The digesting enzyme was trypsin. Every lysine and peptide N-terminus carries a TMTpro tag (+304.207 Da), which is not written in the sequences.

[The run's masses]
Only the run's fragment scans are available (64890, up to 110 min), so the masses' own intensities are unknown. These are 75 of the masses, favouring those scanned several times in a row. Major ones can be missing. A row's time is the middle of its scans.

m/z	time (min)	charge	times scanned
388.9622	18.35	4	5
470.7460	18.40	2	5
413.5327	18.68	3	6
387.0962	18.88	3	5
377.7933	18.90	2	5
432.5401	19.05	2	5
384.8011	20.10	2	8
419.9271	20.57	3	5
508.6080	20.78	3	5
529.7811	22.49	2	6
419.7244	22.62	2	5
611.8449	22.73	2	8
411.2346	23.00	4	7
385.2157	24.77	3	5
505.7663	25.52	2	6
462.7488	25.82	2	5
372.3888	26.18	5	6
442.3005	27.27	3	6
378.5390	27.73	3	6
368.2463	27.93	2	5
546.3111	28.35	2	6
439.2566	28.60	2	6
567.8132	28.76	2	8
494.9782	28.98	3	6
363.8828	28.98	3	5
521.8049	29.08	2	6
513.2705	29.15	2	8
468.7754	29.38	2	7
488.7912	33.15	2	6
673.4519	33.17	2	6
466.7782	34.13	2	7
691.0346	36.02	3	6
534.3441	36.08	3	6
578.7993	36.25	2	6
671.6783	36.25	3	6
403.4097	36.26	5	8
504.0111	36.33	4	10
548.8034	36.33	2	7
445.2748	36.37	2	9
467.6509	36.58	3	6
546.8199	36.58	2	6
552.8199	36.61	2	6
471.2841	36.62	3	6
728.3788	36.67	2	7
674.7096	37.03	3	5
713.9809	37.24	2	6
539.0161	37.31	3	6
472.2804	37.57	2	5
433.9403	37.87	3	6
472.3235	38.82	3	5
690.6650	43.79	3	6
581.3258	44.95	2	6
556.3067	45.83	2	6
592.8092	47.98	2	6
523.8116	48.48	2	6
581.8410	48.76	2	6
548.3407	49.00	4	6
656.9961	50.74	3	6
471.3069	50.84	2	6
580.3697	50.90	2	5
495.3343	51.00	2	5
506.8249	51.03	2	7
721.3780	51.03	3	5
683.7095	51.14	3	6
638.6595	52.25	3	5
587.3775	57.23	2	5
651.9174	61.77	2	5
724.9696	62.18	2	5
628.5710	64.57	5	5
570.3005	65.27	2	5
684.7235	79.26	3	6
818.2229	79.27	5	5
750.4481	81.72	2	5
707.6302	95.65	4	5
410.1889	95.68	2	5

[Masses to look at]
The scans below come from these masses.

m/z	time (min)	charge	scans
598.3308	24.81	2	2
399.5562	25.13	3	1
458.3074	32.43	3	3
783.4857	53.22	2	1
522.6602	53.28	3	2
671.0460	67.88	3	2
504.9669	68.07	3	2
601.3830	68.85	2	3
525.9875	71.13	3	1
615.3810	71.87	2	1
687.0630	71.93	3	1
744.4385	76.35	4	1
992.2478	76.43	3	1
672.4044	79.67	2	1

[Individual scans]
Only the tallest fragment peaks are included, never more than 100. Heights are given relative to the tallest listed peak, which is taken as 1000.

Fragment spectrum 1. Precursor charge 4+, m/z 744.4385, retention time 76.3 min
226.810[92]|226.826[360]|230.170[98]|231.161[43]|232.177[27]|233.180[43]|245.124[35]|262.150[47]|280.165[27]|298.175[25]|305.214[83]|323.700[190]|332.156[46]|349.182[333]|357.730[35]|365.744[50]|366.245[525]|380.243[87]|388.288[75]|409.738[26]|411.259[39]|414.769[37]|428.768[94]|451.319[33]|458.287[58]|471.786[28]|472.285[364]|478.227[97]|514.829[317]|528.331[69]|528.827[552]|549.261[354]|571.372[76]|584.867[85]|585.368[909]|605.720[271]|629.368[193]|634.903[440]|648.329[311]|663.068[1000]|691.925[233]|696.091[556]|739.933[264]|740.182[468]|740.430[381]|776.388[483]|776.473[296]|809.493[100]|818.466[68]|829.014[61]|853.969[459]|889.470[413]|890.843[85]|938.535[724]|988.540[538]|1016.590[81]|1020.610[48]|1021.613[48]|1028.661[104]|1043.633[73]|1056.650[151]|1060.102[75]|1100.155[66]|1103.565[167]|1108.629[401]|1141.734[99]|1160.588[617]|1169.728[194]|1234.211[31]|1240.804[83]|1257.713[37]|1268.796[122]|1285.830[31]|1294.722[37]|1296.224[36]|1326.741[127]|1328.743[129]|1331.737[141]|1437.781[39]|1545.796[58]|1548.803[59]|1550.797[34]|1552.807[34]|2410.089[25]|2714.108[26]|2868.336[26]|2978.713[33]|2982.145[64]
Potential peptides:
1. RANIPSILVNKGDVIQVAESSR 0.99
Identified fragments: 231.16 = b1(2+), 245.12 = y2-17, 262.15 = y2, 280.17 = int. IPS-18, 298.18 = int. IPS, 305.21 = intact tag, 323.70 = b3(2+), 332.16 = y3-17, 349.18 = y3, 380.24 = b4(2+), 411.26 = int. IPSI, 428.77 = b5(2+), 472.29 = b6(2+), 478.23 = y4, 528.83 = b7(2+), 549.26 = y5, 585.37 = b8(2+), 605.72 = b11(3+), 629.37 = b3-17, 634.90 = b9(2+), 648.33 = y6, 663.07 = b13(3+), 691.93 = b10(2+), 696.09 = b14(3+), 739.93 = parent-18(4+), 740.18 = parent-17(4+), 740.43 = parent-17(4+)+i, 776.39 = y7, 776.47 = b16(3+), 809.49 = b17(3+), 853.97 = y13(2+), 889.47 = y8, 988.54 = y9, 1016.59 = y16(2+), 1043.63 = b14(2+), 1056.65 = b7, 1060.10 = y17(2+), 1103.57 = y10, 1108.63 = y18(2+), 1141.73 = a8, 1160.59 = y11, 1169.73 = b8, 1240.80 = a9, 1257.71 = y21(2+), 1268.80 = b9

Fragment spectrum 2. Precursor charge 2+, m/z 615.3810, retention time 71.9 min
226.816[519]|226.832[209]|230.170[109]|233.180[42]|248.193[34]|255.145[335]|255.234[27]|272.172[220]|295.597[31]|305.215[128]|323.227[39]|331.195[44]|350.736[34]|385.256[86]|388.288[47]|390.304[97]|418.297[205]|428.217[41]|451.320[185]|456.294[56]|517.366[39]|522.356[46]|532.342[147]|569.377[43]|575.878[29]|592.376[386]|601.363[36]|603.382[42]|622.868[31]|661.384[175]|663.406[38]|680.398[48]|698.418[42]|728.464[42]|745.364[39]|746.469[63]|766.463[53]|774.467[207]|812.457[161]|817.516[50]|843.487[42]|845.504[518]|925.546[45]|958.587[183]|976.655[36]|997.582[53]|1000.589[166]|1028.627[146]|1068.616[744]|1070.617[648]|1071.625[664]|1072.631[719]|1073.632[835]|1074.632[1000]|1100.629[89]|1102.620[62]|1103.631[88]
Potential peptides:
1. LNT(fo)LALPR 0.90
Identified fragments: 255.15 = y2-17, 272.17 = y2, 305.22 = intact tag, 385.26 = y3, 390.30 = a1, 418.30 = b1, 428.22 = int. NT(fo)LA, 456.29 = y4, 532.34 = b2, 569.38 = y5, 661.38 = b3, 698.42 = y6, 746.47 = a4, 774.47 = b4, 812.46 = y7, 845.50 = b5, 958.59 = b6

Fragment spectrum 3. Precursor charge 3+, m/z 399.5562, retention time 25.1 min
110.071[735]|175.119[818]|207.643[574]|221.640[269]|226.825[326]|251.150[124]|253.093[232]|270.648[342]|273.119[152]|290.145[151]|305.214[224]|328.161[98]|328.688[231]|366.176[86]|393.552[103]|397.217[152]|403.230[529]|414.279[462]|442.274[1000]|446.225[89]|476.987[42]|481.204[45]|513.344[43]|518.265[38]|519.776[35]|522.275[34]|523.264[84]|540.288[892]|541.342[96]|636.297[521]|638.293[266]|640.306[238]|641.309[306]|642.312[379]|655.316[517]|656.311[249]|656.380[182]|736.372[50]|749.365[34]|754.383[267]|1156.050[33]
Potential peptides:
1. HVDHLDR as its M+1 isotope 0.99
Identified fragments: 110.07 = imm. H, 175.12 = y1, 221.64 = b1(2+), 251.15 = int. HL, 253.09 = int. DH, 270.65 = y4(2+), 273.12 = y2-17, 290.15 = y2, 305.21 = intact tag, 328.16 = y5(2+), 328.69 = b3(2+), 366.18 = int. DHL, 397.22 = b4(2+), 403.23 = y3, 414.28 = a1, 442.27 = b1, 481.20 = int. DHLD, 513.34 = a2, 522.28 = y4-18, 523.26 = y4-17, 540.29 = y4, 541.34 = b2, 638.29 = y5-17, 655.32 = y5, 736.37 = y6-18, 754.38 = y6

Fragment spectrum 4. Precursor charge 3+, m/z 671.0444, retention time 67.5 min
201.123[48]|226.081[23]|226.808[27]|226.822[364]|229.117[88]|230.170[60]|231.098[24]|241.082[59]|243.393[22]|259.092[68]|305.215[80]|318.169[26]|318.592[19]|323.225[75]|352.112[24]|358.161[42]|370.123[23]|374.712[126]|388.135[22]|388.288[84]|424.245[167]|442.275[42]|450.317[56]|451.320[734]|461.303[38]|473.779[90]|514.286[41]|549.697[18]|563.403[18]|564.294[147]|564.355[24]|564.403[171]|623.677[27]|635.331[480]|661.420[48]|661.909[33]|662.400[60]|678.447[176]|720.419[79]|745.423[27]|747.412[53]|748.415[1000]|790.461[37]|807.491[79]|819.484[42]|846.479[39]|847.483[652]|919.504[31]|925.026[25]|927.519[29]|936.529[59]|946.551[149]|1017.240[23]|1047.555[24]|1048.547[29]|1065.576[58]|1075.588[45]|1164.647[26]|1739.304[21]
Potential peptides:
1. SGDALVVEEENLK 0.99
Identified fragments: 201.12 = int. VE-28, 229.12 = int. VE, 231.10 = int. EE-28, 241.08 = int. EE-18, 259.09 = int. EE, 305.22 = intact tag, 358.16 = int. VEE, 370.12 = int. EEE-18, 388.14 = int. EEE, 451.32 = y1, 564.29 = b3, 564.40 = y2, 635.33 = b4, 661.42 = y3-17, 678.45 = y3, 720.42 = a5, 748.42 = b5, 790.46 = y4-17, 807.49 = y4, 819.48 = a6, 847.48 = b6, 919.50 = y5-17, 936.53 = y5, 946.55 = b7, 1047.56 = y6-18, 1048.55 = y6-17, 1065.58 = y6, 1075.59 = b8, 1164.65 = y7

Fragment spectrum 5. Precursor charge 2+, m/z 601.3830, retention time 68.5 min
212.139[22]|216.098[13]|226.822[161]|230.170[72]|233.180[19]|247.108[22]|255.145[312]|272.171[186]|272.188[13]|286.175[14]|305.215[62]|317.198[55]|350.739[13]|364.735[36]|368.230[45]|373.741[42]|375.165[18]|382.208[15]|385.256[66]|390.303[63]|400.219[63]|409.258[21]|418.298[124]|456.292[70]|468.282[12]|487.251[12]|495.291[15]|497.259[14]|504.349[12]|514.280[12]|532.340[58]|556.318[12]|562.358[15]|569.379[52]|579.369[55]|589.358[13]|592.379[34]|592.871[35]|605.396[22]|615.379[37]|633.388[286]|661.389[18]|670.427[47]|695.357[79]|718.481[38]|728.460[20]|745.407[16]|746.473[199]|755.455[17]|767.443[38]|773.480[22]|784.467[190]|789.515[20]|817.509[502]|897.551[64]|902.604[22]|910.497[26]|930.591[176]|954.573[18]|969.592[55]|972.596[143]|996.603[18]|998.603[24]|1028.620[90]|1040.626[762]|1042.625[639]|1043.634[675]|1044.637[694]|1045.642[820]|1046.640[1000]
Against scan 2, the neutral mass is about 28.00 Da lighter. Recurring here: scan 2's b1, b2, y2, y3, y4 and y5. Shifted by that mass: that scan's b3 to 633.39, b4 to 746.47, b5 to 817.51, b6 to 930.59, y6 to 670.43.
Potential peptides:
1. LNTLALPR 0.99
Identified fragments: 255.15 = y2-17, 272.17 = y2, 286.18 = int. TLA, 305.22 = intact tag, 368.23 = y3-17, 385.26 = y3, 390.30 = a1, 400.22 = int. NTLA, 418.30 = b1, 456.29 = y4, 504.35 = a2, 532.34 = b2, 569.38 = y5, 592.38 = parent-18(2+), 592.87 = parent-17(2+), 605.40 = a3, 615.38 = b3-18, 633.39 = b3, 670.43 = y6, 718.48 = a4, 728.46 = b4-18, 746.47 = b4, 767.44 = y7-17, 784.47 = y7, 789.52 = a5, 817.51 = b5, 902.60 = a6, 930.59 = b6

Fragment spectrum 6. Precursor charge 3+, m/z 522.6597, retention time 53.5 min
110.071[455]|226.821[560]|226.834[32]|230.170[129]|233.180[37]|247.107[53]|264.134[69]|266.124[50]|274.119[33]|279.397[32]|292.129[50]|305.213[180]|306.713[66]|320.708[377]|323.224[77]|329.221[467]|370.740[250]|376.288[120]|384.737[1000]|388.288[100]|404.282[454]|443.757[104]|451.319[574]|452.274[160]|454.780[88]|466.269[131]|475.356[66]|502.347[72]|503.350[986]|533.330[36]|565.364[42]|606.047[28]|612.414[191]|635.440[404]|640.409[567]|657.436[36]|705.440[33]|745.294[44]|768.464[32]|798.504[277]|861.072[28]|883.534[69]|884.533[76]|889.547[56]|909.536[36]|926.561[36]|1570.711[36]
Potential peptides:
1. VVHQYLAK 0.99
Identified fragments: 110.07 = imm. H, 264.13 = int. QY-28, 266.12 = int. HQ, 292.13 = int. QY, 305.21 = intact tag, 320.71 = b3(2+), 376.29 = a1, 384.74 = b4(2+), 404.28 = b1, 451.32 = y1, 466.27 = b5(2+), 475.36 = a2, 503.35 = b2, 612.41 = a3, 635.44 = y3, 640.41 = b3, 768.46 = b4, 798.50 = y4, 909.54 = y5-17, 926.56 = y5

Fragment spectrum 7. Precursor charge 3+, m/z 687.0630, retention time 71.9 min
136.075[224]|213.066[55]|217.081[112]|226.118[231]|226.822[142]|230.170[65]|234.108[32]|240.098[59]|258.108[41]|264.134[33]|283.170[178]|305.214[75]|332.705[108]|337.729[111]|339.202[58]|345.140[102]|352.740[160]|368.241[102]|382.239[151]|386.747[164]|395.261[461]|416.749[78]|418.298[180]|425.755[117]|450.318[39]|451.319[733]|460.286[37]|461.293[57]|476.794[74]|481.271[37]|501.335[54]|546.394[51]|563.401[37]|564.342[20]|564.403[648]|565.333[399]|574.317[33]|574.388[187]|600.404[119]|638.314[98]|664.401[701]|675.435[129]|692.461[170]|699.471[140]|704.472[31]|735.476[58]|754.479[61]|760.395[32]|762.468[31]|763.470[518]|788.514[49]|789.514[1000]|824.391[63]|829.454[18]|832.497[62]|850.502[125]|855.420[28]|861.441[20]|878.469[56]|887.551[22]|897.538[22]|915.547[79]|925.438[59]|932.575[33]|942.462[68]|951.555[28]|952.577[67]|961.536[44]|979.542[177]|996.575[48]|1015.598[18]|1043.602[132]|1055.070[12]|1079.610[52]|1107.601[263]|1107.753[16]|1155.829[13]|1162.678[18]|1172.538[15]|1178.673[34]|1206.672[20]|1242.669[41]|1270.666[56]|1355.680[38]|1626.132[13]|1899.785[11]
Potential peptides:
1. LM(ox)VVSEQYPQLK 0.99
Identified fragments: 136.08 = imm. Y, 217.08 = int. SE, 226.12 = int. PQ, 240.10 = int. EQ-18, 258.11 = int. EQ, 305.21 = intact tag, 339.20 = int. PQL, 345.14 = int. SEQ, 386.75 = y4-17(2+), 395.26 = y4(2+), 418.30 = b1, 451.32 = y1, 476.79 = y5(2+), 501.34 = b2-64, 546.39 = y2-18, 564.40 = y2, 565.33 = b2, 600.40 = b3-64, 664.40 = b3, 675.44 = y3-17, 692.46 = y3, 699.47 = b4-64, 735.48 = a4, 763.47 = b4, 789.51 = y4, 832.50 = b5-18, 850.50 = b5, 915.55 = b6-64, 951.56 = a6, 952.58 = y5, 961.54 = b6-18, 979.54 = b6, 1043.60 = b7-64, 1079.61 = a7, 1107.60 = b7, 1206.67 = b8-64, 1242.67 = a8, 1270.67 = b8

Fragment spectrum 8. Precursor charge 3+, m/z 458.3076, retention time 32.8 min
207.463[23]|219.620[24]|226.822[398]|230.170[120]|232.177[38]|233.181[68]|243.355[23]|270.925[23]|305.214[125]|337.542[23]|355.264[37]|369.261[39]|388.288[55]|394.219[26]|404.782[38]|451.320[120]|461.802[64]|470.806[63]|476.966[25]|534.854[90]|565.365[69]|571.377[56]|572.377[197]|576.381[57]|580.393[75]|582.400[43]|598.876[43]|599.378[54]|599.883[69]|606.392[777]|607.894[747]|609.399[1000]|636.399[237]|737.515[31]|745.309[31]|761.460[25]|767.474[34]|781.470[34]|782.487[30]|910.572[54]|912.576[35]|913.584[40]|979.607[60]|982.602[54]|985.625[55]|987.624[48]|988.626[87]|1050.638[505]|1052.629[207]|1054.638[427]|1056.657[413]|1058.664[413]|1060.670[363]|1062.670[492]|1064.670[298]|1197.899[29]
Potential peptides: not identified

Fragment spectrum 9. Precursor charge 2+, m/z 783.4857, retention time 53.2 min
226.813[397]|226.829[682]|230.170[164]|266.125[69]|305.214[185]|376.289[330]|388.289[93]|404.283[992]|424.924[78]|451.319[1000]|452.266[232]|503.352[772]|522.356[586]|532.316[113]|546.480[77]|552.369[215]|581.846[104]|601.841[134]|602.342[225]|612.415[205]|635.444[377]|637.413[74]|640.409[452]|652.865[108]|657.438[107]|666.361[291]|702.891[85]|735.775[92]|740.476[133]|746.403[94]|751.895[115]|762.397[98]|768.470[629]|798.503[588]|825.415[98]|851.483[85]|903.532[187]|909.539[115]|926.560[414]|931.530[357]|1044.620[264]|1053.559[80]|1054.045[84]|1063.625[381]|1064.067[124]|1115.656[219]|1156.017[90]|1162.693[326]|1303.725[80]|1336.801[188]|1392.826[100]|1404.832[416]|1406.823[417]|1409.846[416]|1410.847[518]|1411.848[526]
Same neutral mass as scan 6, in a different charge state and at about the same time. Recurring here: scan 6's b1, b2, b3, b4, y1, y3, y4 and y5.
Potential peptides:
1. VVHQYLAK 0.99
Identified fragments: 266.13 = int. HQ, 305.21 = intact tag, 376.29 = a1, 404.28 = b1, 451.32 = y1, 503.35 = b2, 522.36 = y2, 532.32 = y6(2+), 581.85 = y7(2+), 612.42 = a3, 635.44 = y3, 640.41 = b3, 740.48 = a4, 768.47 = b4, 798.50 = y4, 903.53 = a5, 909.54 = y5-17, 926.56 = y5, 931.53 = b5, 1044.62 = b6, 1063.63 = y6, 1115.66 = b7, 1162.69 = y7

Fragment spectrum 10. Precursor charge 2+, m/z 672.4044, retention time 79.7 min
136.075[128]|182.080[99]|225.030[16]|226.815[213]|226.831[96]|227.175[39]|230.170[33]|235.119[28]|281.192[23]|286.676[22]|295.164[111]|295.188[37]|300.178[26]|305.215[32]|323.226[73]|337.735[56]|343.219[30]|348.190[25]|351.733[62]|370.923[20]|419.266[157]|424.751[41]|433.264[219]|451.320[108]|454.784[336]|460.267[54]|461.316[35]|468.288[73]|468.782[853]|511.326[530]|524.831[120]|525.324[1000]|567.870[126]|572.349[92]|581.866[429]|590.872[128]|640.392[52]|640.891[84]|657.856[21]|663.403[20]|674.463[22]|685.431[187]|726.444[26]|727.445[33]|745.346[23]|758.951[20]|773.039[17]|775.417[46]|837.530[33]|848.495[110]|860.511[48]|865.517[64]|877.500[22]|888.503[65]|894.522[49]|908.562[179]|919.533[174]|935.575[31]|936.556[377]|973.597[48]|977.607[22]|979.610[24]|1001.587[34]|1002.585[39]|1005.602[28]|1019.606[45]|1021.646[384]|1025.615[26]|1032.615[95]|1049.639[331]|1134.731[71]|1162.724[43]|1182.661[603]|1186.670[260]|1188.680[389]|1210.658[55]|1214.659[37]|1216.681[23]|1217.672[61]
Potential peptides:
1. RQLYALLY 0.90
Identified fragments: 136.08 = imm. Y, 182.08 = y1, 227.18 = int. LL, 295.16 = y2, 305.22 = intact tag, 348.19 = int. LYA, 424.75 = b4-17(2+), 433.26 = b4(2+), 460.27 = b5-17(2+), 461.32 = b1, 468.78 = b5(2+), 525.32 = b6(2+), 572.35 = b2-17, 581.87 = b7(2+), 663.40 = parent-18(2+), 674.46 = a3, 685.43 = b3-17, 837.53 = a4, 848.50 = b4-17, 865.52 = b4, 908.56 = a5, 919.53 = b5-17, 936.56 = b5, 1021.65 = a6, 1032.62 = b6-17, 1049.64 = b6, 1134.73 = a7, 1162.72 = b7

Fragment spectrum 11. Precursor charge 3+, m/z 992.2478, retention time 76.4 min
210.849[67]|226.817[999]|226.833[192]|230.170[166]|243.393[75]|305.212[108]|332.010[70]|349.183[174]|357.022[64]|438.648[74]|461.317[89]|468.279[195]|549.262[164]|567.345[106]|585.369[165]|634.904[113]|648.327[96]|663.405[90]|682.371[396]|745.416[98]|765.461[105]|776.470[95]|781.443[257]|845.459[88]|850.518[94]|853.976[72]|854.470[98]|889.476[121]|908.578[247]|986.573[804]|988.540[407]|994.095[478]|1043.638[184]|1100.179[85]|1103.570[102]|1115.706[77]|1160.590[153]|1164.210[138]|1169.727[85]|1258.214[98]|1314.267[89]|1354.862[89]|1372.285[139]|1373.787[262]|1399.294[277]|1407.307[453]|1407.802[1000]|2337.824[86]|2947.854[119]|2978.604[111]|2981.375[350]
Same neutral mass as scan 1, at another charge and at about the same time. Recurring here: that scan's y3, y5, y6, y8, y9, y10, y11 and y13(2+).
Potential peptides:
1. RANIPSILVNKGDVIQVAESSR 0.99
Identified fragments: 305.21 = intact tag, 349.18 = y3, 461.32 = b1, 549.26 = y5, 585.37 = b8(2+), 634.90 = b9(2+), 648.33 = y6, 845.46 = y13-17(2+), 853.98 = y13(2+), 889.48 = y8, 986.57 = parent-17(3+), 988.54 = y9, 994.10 = b13(2+), 1043.64 = b14(2+), 1100.18 = b15(2+), 1103.57 = y10, 1160.59 = y11, 1164.21 = b16(2+), 1169.73 = b8

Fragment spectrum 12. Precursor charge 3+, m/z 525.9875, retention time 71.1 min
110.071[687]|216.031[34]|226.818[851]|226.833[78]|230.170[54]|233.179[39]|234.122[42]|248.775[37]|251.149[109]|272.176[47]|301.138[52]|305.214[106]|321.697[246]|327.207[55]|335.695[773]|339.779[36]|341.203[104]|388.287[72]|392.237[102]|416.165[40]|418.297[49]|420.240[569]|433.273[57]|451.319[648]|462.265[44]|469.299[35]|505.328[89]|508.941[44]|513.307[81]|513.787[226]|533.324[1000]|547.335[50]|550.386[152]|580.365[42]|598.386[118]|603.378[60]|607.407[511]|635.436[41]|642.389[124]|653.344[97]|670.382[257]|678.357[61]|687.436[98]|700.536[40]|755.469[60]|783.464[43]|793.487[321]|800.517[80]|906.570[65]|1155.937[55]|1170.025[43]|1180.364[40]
Potential peptides:
1. DIHLWGVK 0.99
Identified fragments: 110.07 = imm. H, 251.15 = int. IH, 305.21 = intact tag, 335.70 = b3(2+), 392.24 = b4(2+), 420.24 = b1, 451.32 = y1, 505.33 = a2, 513.79 = b6(2+), 533.32 = b2, 550.39 = y2, 607.41 = y3, 642.39 = a3, 670.38 = b3, 755.47 = a4, 783.46 = b4, 793.49 = y4, 906.57 = y5

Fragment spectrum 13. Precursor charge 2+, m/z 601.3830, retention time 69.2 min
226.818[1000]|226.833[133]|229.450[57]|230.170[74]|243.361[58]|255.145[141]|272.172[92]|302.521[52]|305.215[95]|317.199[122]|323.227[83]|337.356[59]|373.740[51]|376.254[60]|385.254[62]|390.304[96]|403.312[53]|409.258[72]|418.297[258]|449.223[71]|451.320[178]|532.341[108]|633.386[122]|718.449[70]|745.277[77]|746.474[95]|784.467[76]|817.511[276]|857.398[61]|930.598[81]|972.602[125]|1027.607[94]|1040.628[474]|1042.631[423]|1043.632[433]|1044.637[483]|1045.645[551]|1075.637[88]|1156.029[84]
Same precursor as scan 5. Recurring here: that scan's b2, b3, b4, b5, b6, y2, y3 and y7.
Potential peptides:
1. LNTLALPR 0.99
Identified fragments: 255.15 = y2-17, 272.17 = y2, 305.22 = intact tag, 385.25 = y3, 390.30 = a1, 418.30 = b1, 532.34 = b2, 633.39 = b3, 746.47 = b4, 784.47 = y7, 817.51 = b5, 930.60 = b6

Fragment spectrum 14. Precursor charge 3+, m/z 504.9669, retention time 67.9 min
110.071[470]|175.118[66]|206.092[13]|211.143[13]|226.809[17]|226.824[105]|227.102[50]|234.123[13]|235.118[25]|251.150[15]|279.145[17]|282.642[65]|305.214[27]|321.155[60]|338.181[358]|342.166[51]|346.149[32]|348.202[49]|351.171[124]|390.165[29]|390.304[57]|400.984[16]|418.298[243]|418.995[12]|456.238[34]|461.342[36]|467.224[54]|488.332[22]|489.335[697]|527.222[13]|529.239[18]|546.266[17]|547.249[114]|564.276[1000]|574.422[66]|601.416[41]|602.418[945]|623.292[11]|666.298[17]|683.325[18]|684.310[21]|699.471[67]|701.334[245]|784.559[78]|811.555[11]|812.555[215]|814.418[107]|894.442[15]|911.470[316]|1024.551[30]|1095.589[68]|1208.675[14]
Potential peptides:
1. LALPLHPEYR 0.99
Identified fragments: 110.07 = imm. H, 175.12 = y1, 211.14 = int. LP, 227.10 = int. PE, 235.12 = int. HP, 251.15 = int. LH, 282.64 = y4(2+), 305.21 = intact tag, 321.16 = y2-17, 338.18 = y2, 342.17 = y5-18(2+), 348.20 = int. PLH, 351.17 = y5(2+), 390.17 = int. PEY, 390.30 = a1, 418.30 = b1, 456.24 = y7(2+), 461.34 = a2, 467.22 = y3, 489.34 = b2, 527.22 = int. HPEY, 546.27 = y4-18, 547.25 = y4-17, 564.28 = y4, 574.42 = a3, 602.42 = b3, 683.33 = y5-18, 684.31 = y5-17, 699.47 = b4, 701.33 = y5, 784.56 = a5, 812.56 = b5, 814.42 = y6, 894.44 = y7-17, 911.47 = y7, 1024.55 = y8, 1095.59 = y9

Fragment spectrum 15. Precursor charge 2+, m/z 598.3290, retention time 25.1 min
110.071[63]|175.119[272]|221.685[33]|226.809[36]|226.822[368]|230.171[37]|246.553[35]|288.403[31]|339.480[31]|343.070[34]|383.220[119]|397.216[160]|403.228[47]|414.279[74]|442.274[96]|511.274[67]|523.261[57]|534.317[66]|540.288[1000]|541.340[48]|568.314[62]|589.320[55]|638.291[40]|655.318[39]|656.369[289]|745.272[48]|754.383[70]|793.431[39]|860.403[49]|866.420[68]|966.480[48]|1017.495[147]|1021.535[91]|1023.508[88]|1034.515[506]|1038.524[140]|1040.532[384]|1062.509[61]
Potential peptides:
1. HVDHLDR 0.99
Identified fragments: 110.07 = imm. H, 175.12 = y1, 397.22 = b4(2+), 403.23 = y3, 414.28 = a1, 442.27 = b1, 511.27 = b6(2+), 523.26 = y4-17, 540.29 = y4, 541.34 = b2, 589.32 = parent-18(2+), 638.29 = y5-17, 655.32 = y5, 656.37 = b3, 754.38 = y6, 793.43 = b4, 1021.54 = b6

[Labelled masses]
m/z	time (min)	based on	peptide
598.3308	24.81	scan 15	HVDHLDR
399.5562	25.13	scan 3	HVDHLDR as its M+1 isotope
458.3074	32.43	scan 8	unassigned
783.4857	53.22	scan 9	VVHQYLAK
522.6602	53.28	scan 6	VVHQYLAK
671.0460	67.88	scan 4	SGDALVVEEENLK
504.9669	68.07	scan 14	LALPLHPEYR
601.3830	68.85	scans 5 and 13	LNTLALPR
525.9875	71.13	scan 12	DIHLWGVK
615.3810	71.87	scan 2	LNT(fo)LALPR
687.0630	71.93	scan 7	LM(ox)VVSEQYPQLK
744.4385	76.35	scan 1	RANIPSILVNKGDVIQVAESSR
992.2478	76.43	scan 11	RANIPSILVNKGDVIQVAESSR
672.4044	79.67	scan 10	RQLYALLY